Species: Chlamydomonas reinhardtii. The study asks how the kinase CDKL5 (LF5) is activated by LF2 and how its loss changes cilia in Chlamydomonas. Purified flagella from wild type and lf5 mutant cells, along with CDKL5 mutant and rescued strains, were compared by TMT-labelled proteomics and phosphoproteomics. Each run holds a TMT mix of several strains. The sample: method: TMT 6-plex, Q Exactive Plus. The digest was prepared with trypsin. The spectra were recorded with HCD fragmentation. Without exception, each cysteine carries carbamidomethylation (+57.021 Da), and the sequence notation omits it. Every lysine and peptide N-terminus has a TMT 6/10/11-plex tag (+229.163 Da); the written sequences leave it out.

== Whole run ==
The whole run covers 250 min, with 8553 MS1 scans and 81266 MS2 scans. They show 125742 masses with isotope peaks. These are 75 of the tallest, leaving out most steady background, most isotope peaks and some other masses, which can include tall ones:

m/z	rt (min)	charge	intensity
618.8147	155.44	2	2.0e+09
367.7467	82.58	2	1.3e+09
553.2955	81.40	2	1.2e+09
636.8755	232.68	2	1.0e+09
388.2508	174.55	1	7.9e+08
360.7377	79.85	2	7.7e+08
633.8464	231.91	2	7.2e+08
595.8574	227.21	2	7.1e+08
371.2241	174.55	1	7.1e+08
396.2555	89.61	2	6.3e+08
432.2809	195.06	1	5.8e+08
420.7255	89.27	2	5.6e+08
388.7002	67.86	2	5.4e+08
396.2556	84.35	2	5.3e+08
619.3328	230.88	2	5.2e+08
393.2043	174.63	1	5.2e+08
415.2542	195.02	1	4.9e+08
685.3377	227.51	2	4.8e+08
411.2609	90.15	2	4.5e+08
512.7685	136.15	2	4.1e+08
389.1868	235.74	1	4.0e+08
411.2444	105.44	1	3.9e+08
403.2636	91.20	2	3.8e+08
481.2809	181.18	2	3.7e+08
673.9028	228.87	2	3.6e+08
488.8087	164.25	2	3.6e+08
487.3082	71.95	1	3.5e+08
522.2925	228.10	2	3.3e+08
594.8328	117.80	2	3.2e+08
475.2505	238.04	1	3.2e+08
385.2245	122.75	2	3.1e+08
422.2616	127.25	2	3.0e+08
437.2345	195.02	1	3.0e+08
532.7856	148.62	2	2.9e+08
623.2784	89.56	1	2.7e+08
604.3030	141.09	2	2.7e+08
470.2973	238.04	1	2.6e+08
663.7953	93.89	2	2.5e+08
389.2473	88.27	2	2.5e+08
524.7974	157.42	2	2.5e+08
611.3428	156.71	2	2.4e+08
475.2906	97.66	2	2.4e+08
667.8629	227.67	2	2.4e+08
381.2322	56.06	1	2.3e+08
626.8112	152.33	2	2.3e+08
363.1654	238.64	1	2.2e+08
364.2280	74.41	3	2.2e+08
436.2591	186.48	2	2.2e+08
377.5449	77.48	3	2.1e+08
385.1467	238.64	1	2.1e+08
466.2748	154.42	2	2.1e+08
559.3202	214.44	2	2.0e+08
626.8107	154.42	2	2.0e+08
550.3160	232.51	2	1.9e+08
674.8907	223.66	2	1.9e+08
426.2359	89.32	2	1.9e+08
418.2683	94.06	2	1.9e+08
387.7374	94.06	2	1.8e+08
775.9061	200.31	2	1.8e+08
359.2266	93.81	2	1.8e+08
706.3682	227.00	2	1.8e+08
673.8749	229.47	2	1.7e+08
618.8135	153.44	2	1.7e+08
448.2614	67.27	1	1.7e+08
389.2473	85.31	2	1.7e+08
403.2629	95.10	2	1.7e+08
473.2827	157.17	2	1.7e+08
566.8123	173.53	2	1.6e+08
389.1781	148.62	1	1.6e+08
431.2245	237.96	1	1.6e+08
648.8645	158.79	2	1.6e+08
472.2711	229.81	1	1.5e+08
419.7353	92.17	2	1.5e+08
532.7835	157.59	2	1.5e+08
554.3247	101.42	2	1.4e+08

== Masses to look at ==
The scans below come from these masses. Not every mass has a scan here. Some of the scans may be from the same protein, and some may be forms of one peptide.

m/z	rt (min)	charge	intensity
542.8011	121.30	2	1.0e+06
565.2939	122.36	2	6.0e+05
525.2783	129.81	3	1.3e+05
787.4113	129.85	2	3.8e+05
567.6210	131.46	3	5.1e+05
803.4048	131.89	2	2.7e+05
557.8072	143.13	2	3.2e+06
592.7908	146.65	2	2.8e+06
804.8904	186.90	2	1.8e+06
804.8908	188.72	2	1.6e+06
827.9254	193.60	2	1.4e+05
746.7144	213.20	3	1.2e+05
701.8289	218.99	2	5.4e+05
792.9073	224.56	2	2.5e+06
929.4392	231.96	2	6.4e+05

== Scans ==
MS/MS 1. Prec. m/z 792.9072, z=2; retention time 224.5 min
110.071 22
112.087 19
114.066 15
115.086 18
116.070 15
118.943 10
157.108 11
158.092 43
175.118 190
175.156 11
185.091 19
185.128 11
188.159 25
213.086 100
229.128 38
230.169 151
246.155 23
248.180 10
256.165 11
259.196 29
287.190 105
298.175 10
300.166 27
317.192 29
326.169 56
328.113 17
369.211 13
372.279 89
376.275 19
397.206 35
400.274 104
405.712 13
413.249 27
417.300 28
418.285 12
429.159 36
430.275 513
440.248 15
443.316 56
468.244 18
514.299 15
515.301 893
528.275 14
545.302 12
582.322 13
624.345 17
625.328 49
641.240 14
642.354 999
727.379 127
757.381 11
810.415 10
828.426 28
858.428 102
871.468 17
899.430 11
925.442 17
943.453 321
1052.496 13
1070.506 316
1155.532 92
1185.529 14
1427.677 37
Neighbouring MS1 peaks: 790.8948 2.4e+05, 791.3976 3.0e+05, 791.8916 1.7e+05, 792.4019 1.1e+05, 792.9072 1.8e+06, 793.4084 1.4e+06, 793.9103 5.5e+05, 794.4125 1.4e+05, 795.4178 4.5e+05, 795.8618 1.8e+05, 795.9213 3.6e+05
Assignment: GLDPDTDPDLAAR (confidence 0.99)
Labelled peaks: 112.087 (imm(R-NH3)); 157.108 (y1-H2O); 158.092 (y1-NH3); 175.118 (y1); 185.091 (int(DP-CO)); 185.128 (int(LA)); 213.086 (int(DP)); 229.128 (y2-NH3); 230.169 (cleaved tag); 246.155 (y2); 256.165 (int(LAA)); 259.196 (a1); 287.190 (b1); 300.166 (y3-NH3); 317.192 (y3); 326.169 (int(LDP)); 328.113 (int(DPD)); 372.279 (a2); 397.206 (int(PDLA)); 400.274 (b2); 413.249 (y4-NH3); 429.159 (int(DPDT)); 430.275 (y4); 468.244 (int(PDLAA)); 515.301 (b3); 528.275 (y5-NH3); 545.302 (y5); 624.345 (y6-H2O); 625.328 (y6-NH3); 641.240 (int(PDTDPD)); 642.354 (y6); 727.379 (b5); 757.381 (y7); 810.415 (b6-H2O); 828.426 (b6); 858.428 (y8); 925.442 (b7-H2O); 943.453 (b7); 1052.496 (y10-H2O); 1070.506 (y10); 1155.532 (b9); 1185.529 (y11)

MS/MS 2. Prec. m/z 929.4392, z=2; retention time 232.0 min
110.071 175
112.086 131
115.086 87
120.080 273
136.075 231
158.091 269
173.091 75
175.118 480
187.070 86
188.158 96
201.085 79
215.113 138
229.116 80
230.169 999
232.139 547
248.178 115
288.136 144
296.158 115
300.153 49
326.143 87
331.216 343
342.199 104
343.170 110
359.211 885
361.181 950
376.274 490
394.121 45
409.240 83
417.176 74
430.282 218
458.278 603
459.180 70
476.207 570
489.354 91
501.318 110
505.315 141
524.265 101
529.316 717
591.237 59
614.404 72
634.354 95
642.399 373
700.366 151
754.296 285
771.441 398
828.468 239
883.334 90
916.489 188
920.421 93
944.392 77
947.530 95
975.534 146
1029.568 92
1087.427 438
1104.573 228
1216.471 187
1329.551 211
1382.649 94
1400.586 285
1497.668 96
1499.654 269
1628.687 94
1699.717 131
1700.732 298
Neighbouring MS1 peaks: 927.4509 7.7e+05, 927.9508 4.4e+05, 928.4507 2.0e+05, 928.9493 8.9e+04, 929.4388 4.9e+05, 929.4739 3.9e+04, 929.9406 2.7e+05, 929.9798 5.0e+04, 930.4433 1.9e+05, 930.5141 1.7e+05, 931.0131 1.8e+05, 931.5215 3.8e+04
Assignment: EVALEGFEYDDEGR (confidence 0.99)
Labelled peaks: 112.086 (imm(R-NH3)); 120.080 (imm(F)); 136.075 (imm(Y)); 158.091 (y1-NH3); 175.118 (y1); 187.070 (int(EG)); 215.113 (y2-NH3); 230.169 (cleaved tag); 232.139 (y2); 300.153 (int(LEG)); 331.216 (a1); 343.170 (y3-H2O); 359.211 (b1); 361.181 (y3); 394.121 (int(YDD)); 430.282 (a2); 458.278 (b2); 459.180 (y4-NH3); 476.207 (y4); 501.318 (a3); 529.316 (b3); 591.237 (y5); 614.404 (a4); 642.399 (b4); 754.296 (y6); 771.441 (b5); 828.468 (b6); 883.334 (y7); 920.421 (parent-H2O++); 947.530 (a7); 975.534 (b7); 1087.427 (y9); 1104.573 (b8); 1216.471 (y10); 1329.551 (y11); 1382.649 (b10); 1400.586 (y12); 1499.654 (y13)

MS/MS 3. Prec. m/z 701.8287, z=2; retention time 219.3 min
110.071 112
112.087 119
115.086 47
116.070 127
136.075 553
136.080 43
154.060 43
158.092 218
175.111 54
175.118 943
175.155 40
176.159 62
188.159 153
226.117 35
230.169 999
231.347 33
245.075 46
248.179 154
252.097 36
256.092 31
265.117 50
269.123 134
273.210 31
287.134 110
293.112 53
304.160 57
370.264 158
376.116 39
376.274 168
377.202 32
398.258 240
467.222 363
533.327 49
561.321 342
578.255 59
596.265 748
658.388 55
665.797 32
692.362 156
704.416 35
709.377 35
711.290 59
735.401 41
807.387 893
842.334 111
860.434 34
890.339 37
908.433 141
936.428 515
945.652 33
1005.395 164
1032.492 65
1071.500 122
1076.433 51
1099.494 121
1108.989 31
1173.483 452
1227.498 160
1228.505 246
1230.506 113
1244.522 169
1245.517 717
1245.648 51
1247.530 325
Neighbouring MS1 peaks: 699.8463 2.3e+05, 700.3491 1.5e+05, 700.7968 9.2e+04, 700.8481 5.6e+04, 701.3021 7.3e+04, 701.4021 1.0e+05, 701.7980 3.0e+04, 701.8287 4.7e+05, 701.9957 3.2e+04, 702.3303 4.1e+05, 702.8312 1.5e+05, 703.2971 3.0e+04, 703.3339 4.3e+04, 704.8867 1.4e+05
Assignment: PAYMDEYER (confidence 0.99)
Labelled peaks: 112.087 (imm(R-NH3)); 136.075 (imm(Y)); 158.092 (y1-NH3); 175.118 (y1); 230.169 (cleaved tag); 245.075 (int(DE)); 265.117 (int(EY-CO)); 287.134 (y2-NH3); 293.112 (int(EY)); 304.160 (y2); 370.264 (a2); 376.116 (int(MDE)); 398.258 (b2); 467.222 (y3); 533.327 (a3); 561.321 (b3); 578.255 (y4-H2O); 596.265 (y4); 692.362 (b4); 711.290 (y5); 807.387 (b5); 842.334 (y6); 908.433 (a6); 936.428 (b6); 1005.395 (y7); 1071.500 (a7); 1076.433 (y8); 1099.494 (b7)

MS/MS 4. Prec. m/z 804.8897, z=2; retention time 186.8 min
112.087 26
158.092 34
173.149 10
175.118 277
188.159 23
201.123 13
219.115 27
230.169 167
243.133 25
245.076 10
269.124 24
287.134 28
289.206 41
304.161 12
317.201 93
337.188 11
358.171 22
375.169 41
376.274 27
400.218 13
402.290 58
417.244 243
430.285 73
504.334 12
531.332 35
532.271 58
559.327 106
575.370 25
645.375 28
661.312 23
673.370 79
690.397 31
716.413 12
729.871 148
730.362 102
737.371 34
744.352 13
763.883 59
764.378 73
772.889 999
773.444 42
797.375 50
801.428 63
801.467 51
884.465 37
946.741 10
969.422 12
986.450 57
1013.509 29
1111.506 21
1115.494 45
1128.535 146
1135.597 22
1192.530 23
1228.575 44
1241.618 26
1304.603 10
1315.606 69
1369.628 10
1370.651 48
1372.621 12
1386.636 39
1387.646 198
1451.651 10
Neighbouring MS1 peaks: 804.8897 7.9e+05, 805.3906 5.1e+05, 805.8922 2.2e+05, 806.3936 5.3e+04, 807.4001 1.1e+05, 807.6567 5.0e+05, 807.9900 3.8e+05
Assignment: SLENQM[Oxidation]EDLER (confidence 0.99)
Labelled peaks: 112.087 (imm(R-NH3)); 158.092 (y1-NH3); 175.118 (y1); 230.169 (cleaved tag); 287.134 (y2-NH3); 289.206 (a1); 304.161 (y2); 317.201 (b1); 400.218 (y3-NH3); 402.290 (a2); 417.244 (y3); 430.285 (b2); 531.332 (a3); 532.271 (y4); 559.327 (b3); 645.375 (a4); 661.312 (y5); 673.370 (b4); 744.352 (y6-CH4SO); 772.889 (parent-CH4SO++); 801.428 (b5); 884.465 (b6-CH4SO); 986.450 (y8-CH4SO); 1013.509 (b7-CH4SO); 1115.494 (y9-CH4SO); 1128.535 (b8-CH4SO); 1192.530 (b8); 1228.575 (y10-CH4SO); 1241.618 (b9-CH4SO); 1370.651 (b10-CH4SO)

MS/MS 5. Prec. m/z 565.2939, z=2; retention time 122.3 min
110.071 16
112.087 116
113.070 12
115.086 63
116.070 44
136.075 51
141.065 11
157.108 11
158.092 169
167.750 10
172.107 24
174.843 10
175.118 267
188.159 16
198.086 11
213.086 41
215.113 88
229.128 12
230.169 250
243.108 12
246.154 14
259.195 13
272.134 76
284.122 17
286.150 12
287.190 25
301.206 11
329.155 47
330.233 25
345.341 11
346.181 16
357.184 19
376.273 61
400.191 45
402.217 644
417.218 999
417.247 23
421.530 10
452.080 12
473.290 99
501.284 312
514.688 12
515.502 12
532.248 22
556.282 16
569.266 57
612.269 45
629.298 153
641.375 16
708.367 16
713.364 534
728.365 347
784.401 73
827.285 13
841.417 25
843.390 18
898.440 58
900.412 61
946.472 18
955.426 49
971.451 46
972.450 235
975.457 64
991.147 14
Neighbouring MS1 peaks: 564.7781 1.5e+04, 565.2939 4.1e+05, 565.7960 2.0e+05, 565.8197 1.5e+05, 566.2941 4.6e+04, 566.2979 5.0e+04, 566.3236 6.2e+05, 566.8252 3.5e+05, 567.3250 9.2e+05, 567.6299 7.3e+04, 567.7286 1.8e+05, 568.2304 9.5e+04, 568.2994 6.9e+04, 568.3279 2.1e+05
Assignment: GDVPDAGGGR (confidence 0.99)
Labelled peaks: 112.087 (imm(R-NH3)); 157.108 (y1-H2O); 158.092 (y1-NH3); 175.118 (y1); 213.086 (int(PD)); 215.113 (y2-NH3); 230.169 (cleaved tag); 243.108 (int(AGGG)); 259.195 (a1); 272.134 (y3-NH3); 284.122 (int(PDA)); 287.190 (b1); 329.155 (y4-NH3); 346.181 (y4); 400.191 (y5-NH3); 402.217 (b2); 417.218 (y5); 473.290 (a3); 501.284 (b3); 532.248 (y6); 556.282 (parent-H2O++); 612.269 (y7-NH3); 629.298 (y7); 713.364 (b5); 728.365 (y8); 784.401 (b6); 841.417 (b7); 843.390 (y9); 898.440 (b8)

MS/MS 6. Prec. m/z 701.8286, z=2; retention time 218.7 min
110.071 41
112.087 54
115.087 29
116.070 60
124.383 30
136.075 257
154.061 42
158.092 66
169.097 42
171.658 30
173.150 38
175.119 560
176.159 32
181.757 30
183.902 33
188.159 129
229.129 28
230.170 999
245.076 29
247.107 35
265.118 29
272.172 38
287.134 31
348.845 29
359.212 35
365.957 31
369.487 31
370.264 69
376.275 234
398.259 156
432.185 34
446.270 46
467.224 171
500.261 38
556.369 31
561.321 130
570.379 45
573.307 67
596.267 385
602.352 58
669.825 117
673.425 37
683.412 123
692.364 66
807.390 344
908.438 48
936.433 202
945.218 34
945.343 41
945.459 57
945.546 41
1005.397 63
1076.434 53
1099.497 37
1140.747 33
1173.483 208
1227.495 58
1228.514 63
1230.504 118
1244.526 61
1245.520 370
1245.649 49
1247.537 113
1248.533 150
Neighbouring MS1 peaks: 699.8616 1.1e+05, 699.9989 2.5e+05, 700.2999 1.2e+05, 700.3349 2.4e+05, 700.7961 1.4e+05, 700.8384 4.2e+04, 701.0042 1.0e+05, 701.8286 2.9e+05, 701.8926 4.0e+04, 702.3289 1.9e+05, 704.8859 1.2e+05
The same precursor as scan 3. Recurring here: scan 3's b5, b6, b7, y1, y3, y4, y7 and y8.
Assignment: PAYMDEYER (confidence 0.99)
Labelled peaks: 112.087 (imm(R-NH3)); 136.075 (imm(Y)); 158.092 (y1-NH3); 175.119 (y1); 230.170 (cleaved tag); 287.134 (y2-NH3); 370.264 (a2); 398.259 (b2); 467.224 (y3); 561.321 (b3); 596.267 (y4); 692.364 (b4); 807.390 (b5); 908.438 (a6); 936.433 (b6); 1005.397 (y7); 1076.434 (y8); 1099.497 (b7)

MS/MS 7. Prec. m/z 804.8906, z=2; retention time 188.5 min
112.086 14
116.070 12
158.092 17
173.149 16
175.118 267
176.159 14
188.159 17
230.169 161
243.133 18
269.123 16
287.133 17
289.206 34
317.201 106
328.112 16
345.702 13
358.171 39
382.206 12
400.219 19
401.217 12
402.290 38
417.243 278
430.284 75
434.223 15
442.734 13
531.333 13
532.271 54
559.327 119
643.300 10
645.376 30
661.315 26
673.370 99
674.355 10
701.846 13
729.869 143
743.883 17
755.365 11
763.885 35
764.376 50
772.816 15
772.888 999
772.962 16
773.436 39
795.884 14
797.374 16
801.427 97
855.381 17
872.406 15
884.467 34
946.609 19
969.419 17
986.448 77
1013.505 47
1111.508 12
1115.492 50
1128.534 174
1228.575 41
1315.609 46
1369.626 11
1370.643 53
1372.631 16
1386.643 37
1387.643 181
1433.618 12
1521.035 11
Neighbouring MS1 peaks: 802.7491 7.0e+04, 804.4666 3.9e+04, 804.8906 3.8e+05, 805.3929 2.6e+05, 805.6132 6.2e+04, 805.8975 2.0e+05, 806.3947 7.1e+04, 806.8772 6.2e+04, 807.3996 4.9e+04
Same precursor as scan 4, but 2 min later. The peaks in common include scan 4's b2, b3, b4, b5, y1, y3, y4 and y5.
Assignment: SLENQM[Oxidation]EDLER (confidence 0.99)
Labelled peaks: 112.086 (imm(R-NH3)); 158.092 (y1-NH3); 175.118 (y1); 230.169 (cleaved tag); 287.133 (y2-NH3); 289.206 (a1); 317.201 (b1); 400.219 (y3-NH3); 402.290 (a2); 417.243 (y3); 430.284 (b2); 531.333 (a3); 532.271 (y4); 559.327 (b3); 643.300 (y5-H2O); 645.376 (a4); 661.315 (y5); 673.370 (b4); 772.888 (parent-CH4SO++); 773.436 (a5); 795.884 (parent-H2O++); 801.427 (b5); 872.406 (y7-CH4SO); 884.467 (b6-CH4SO); 986.448 (y8-CH4SO); 1013.505 (b7-CH4SO); 1115.492 (y9-CH4SO); 1128.534 (b8-CH4SO); 1228.575 (y10-CH4SO)

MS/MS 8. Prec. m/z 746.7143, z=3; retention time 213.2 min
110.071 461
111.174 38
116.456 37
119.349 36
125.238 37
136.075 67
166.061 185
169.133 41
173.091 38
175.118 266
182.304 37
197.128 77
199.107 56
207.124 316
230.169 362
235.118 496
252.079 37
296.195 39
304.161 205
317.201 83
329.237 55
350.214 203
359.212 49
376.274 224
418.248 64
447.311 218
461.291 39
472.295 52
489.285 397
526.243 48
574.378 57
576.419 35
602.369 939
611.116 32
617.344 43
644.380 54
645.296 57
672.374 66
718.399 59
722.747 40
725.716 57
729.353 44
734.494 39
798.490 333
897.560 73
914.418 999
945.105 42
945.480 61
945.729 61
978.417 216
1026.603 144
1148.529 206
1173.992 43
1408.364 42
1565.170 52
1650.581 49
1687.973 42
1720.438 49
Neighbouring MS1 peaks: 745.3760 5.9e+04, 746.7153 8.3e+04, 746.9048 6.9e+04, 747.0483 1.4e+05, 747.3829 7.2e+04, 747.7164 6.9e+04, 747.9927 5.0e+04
Assignment: STALPVVEPHPEM[Oxidation]TAEER (confidence 0.98)
Labelled peaks: 110.071 (imm(H)); 175.118 (y1); 230.169 (cleaved tag); 296.195 (int(PVV)); 304.161 (y2); 317.201 (b1); 418.248 (b2); 461.291 (a3); 489.285 (b3); 574.378 (a4); 602.369 (b4); 798.490 (b6); 897.560 (b7); 914.418 (y8-CH4SO); 978.417 (y8); 1026.603 (b8); 1148.529 (y10-CH4SO)

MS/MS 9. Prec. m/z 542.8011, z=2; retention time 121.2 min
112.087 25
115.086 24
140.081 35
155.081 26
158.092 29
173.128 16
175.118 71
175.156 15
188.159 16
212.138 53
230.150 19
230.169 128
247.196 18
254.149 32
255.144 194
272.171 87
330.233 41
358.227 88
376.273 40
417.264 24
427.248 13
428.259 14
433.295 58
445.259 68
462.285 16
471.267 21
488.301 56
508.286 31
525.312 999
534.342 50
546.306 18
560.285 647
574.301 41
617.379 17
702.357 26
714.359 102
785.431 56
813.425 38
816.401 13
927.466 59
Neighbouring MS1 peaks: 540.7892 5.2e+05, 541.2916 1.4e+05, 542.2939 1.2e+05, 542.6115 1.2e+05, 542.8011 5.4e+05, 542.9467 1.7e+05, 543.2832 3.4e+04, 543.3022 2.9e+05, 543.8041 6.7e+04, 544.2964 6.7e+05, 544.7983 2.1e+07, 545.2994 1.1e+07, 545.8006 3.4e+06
Assignment: QSDPGVPR (confidence 0.99)
Labelled peaks: 112.087 (imm(R-NH3)); 155.081 (int(PG)); 158.092 (y1-NH3); 175.118 (y1); 230.169 (cleaved tag); 254.149 (int(PGV)); 255.144 (y2-NH3); 272.171 (y2); 330.233 (a1); 358.227 (b1); 417.264 (a2); 427.248 (b2-H2O); 428.259 (y4); 445.259 (b2); 508.286 (y5-NH3); 525.312 (y5); 560.285 (b3); 714.359 (b5); 785.431 (a6); 813.425 (b6)

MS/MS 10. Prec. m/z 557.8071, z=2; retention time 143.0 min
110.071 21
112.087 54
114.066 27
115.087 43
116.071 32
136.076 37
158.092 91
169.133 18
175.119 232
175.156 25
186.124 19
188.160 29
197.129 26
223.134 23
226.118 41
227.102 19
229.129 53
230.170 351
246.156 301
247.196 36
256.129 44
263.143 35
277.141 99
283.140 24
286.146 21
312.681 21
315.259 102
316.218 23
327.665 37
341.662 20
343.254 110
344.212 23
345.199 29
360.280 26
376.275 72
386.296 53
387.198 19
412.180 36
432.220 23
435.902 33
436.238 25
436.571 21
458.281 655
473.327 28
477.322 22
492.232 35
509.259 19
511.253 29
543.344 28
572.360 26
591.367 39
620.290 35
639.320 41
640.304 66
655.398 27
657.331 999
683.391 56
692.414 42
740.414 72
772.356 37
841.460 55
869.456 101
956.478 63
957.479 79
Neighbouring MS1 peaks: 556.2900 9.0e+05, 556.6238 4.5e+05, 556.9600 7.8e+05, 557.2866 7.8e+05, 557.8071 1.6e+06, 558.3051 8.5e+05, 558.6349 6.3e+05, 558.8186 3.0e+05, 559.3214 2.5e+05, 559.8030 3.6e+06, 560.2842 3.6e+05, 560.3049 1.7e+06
Assignment: IDPQGEAR (confidence 0.99)
Labelled peaks: 112.087 (imm(R-NH3)); 158.092 (y1-NH3); 175.119 (y1); 226.118 (int(PQ)); 229.129 (y2-NH3); 230.170 (cleaved tag); 246.156 (y2); 283.140 (int(PQG)); 315.259 (a1); 343.254 (b1); 412.180 (int(PQGE)); 432.220 (y4); 458.281 (b2); 639.320 (y6-H2O); 640.304 (y6-NH3); 655.398 (a4); 657.331 (y6); 683.391 (b4); 740.414 (b5); 772.356 (y7); 841.460 (a6); 869.456 (b6)

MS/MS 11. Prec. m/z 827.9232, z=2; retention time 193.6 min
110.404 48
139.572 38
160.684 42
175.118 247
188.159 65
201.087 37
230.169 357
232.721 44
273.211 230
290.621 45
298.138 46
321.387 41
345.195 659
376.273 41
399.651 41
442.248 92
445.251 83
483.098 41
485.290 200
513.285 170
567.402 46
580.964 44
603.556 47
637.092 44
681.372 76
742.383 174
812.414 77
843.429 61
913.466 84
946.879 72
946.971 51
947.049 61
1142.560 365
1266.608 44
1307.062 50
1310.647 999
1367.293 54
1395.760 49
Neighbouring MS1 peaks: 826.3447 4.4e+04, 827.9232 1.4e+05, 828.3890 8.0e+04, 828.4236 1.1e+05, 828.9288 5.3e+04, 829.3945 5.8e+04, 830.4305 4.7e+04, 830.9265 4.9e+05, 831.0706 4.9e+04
Assignment: DPAPAMTPAEAGAAR (confidence 0.99)
Labelled peaks: 175.118 (y1); 201.087 (int(AE)); 230.169 (cleaved tag); 298.138 (int(PAE)); 345.195 (b1); 442.248 (b2); 445.251 (y5); 485.290 (a3); 513.285 (b3); 681.372 (b5); 742.383 (y8); 812.414 (b6); 843.429 (y9); 913.466 (b7); 1142.560 (y12); 1310.647 (y14)

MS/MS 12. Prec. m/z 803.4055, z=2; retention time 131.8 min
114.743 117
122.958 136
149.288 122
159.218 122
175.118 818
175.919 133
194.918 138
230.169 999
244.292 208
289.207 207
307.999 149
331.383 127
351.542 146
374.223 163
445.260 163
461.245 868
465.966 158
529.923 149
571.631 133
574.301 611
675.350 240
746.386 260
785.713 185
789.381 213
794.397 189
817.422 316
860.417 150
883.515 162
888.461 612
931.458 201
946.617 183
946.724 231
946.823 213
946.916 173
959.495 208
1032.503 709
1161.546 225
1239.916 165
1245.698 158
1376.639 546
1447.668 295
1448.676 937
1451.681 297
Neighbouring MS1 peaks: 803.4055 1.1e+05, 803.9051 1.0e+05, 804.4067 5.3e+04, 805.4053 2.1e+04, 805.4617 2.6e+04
Assignment: SGAETAAAAGEGGTAR (confidence 0.99)
Labelled peaks: 175.118 (y1); 230.169 (cleaved tag); 289.207 (a1); 374.223 (b2); 445.260 (b3); 461.245 (y5); 574.301 (b4); 675.350 (b5); 746.386 (b6); 789.381 (y9); 794.397 (parent-H2O++); 817.422 (b7); 860.417 (y10); 888.461 (b8); 931.458 (y11); 959.495 (b9); 1032.503 (y12); 1161.546 (y13)

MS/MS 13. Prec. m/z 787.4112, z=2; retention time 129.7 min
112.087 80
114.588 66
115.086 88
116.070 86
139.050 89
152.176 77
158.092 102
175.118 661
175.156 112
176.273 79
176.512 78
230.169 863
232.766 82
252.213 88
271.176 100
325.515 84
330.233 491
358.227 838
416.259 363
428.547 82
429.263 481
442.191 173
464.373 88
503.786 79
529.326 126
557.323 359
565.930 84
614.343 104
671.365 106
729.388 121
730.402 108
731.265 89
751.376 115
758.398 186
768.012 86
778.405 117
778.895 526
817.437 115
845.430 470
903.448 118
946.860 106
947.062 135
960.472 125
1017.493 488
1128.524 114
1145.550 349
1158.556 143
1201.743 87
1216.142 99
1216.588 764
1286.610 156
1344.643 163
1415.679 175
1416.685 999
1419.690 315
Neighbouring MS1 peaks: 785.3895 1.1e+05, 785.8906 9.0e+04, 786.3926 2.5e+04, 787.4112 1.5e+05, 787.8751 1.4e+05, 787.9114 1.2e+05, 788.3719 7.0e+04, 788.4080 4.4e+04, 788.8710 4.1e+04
Assignment: QAQGGSSPSEQLR (confidence 0.99)
Labelled peaks: 112.087 (imm(R-NH3)); 158.092 (y1-NH3); 175.118 (y1); 230.169 (cleaved tag); 271.176 (y2-NH3); 330.233 (a1); 358.227 (b1); 416.259 (y3); 429.263 (b2); 442.191 (int(PSEQ)); 529.326 (a3); 557.323 (b3); 614.343 (b4); 671.365 (b5); 729.388 (y6); 730.402 (a6); 758.398 (b6); 778.405 (parent-H2O++); 778.895 (parent-NH3++); 817.437 (a7); 845.430 (b7); 903.448 (y8); 960.472 (y9); 1017.493 (y10); 1128.524 (y11-NH3); 1145.550 (y11); 1158.556 (b10); 1216.588 (y12); 1286.610 (b11)

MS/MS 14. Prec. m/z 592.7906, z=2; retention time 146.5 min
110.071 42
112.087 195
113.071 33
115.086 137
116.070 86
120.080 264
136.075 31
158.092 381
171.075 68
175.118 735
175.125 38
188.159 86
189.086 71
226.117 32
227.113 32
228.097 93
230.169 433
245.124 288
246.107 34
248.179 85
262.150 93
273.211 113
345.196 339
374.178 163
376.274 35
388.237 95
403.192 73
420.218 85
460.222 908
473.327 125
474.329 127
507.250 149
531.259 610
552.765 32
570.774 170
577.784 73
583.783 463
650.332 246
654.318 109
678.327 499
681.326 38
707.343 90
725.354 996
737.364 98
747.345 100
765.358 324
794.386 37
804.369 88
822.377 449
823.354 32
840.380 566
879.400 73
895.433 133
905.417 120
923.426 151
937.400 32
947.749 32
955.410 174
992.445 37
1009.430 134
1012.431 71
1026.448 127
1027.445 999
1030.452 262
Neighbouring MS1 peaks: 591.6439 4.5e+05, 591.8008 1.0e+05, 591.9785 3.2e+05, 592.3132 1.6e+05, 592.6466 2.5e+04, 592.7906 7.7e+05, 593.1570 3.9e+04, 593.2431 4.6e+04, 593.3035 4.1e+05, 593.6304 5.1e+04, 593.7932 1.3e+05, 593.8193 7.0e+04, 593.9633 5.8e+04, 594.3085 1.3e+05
Assignment: DDAFSGTSR (confidence 0.99)
Labelled peaks: 112.087 (imm(R-NH3)); 120.080 (imm(F)); 158.092 (y1-NH3); 171.075 (int(TS-H2O)); 175.118 (y1); 189.086 (int(TS)); 228.097 (int(SGT-H2O)); 230.169 (cleaved tag); 245.124 (y2-NH3); 246.107 (int(SGT)); 262.150 (y2); 345.196 (b1); 403.192 (y4-NH3); 420.218 (y4); 460.222 (b2); 507.250 (y5); 531.259 (b3); 583.783 (parent-H2O++); 650.332 (a4); 654.318 (y6); 678.327 (b4); 707.343 (y7-H2O); 725.354 (y7); 737.364 (a5); 747.345 (b5-H2O); 765.358 (b5); 794.386 (a6); 804.369 (b6-H2O); 822.377 (b6); 823.354 (y8-NH3); 840.380 (y8); 895.433 (a7); 905.417 (b7-H2O); 923.426 (b7); 992.445 (b8-H2O)

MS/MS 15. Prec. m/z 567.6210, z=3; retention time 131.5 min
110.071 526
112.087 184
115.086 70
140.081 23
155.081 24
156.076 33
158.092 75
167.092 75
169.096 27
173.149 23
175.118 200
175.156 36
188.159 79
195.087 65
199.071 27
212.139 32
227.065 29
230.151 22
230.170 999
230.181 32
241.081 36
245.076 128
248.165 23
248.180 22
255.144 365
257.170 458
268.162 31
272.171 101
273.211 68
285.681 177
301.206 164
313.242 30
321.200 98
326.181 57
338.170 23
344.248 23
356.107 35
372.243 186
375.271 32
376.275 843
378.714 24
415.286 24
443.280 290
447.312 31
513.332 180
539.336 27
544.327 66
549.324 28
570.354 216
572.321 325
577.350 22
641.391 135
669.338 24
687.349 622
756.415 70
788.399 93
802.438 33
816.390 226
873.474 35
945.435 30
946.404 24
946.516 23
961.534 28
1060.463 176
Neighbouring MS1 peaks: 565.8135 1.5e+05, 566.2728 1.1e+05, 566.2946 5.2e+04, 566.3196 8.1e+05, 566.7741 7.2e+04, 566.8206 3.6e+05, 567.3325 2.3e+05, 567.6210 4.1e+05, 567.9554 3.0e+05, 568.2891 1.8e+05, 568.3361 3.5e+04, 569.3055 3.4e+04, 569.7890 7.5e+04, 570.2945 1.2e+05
Assignment: AAAEDEEDAGHK (confidence 0.99)
Labelled peaks: 110.071 (imm(H)); 167.092 (int(GH-CO)); 195.087 (int(GH)); 227.065 (int(ED-H2O)); 230.170 (cleaved tag); 245.076 (int(ED)); 257.170 (y2++); 273.211 (a1); 285.681 (y3++); 301.206 (b1); 321.200 (y4++); 344.248 (a2); 372.243 (b2); 376.275 (y1); 378.714 (y5++); 415.286 (a3); 443.280 (b3); 513.332 (y2); 544.327 (a4); 570.354 (y3); 572.321 (b4); 641.391 (y4); 669.338 (b5-H2O); 687.349 (b5); 756.415 (y5); 788.399 (a6); 816.390 (b6); 945.435 (b7); 1060.463 (b8)

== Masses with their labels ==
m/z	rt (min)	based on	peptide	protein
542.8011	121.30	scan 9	QSDPGVPR	Uncharacterized protein (A0A2K3DUU5)
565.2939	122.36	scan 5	GDVPDAGGGR	Uncharacterized protein (A0A2K3DUU5)
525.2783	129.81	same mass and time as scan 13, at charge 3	QAQGGSSPSEQLR	Uncharacterized protein (A0A2K3DUU5)
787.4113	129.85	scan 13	QAQGGSSPSEQLR	Uncharacterized protein (A0A2K3DUU5)
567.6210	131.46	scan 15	AAAEDEEDAGHK	Uncharacterized protein (A0A2K3DUU5)
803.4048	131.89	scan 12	SGAETAAAAGEGGTAR	Protein kinase domain-containing protein (A0A2K3E7Q9)
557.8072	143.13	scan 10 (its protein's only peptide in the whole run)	IDPQGEAR	40S ribosomal protein S12 (A8J9T0) (rests on one peptide)
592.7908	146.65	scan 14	DDAFSGTSR	Uncharacterized protein (A0A2K3DUU5)
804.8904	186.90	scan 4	SLENQM[Oxidation]EDLER	Uncharacterized protein (A0A2K3CQB1)
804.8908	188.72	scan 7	SLENQM[Oxidation]EDLER	Uncharacterized protein (A0A2K3CQB1)
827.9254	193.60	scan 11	DPAPAMTPAEAGAAR	Uncharacterized protein (A0A2K3DUU5)
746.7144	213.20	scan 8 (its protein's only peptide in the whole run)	STALPVVEPHPEM[Oxidation]TAEER	Serine decarboxylase (A0A2K3E765) (rests on one peptide)
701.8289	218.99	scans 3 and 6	PAYMDEYER	Uncharacterized protein (A0A2K3CQB1)
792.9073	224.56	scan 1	GLDPDTDPDLAAR	Uncharacterized protein (A0A2K3DUU5)
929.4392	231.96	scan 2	EVALEGFEYDDEGR	Protein kinase domain-containing protein (A0A2K3E7Q9)

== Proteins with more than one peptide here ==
- Scans 1, 5, 9, 11, 13, 14 and 15: 7 peptides of Uncharacterized protein (CHLRE_04g228550v5, A0A2K3DUU5). These scans cover residues 414-425, 1224-1236, 1259-1273, 1352-1360, 2761-2768, 2830-2839 and 3225-3237 of its 3679 residues.
- Scans 2 and 12: 2 peptides of Protein kinase domain-containing protein (CHLRE_01g046052v5, A0A2K3E7Q9). These scans cover residues 582-597 and 641-654 of its 1941 residues.
- Scans 3, 4, 6 and 7: 2 peptides of Uncharacterized protein (CHLRE_17g721250v5, A0A2K3CQB1). These scans cover residues 194-204 and 235-243 of its 443 residues.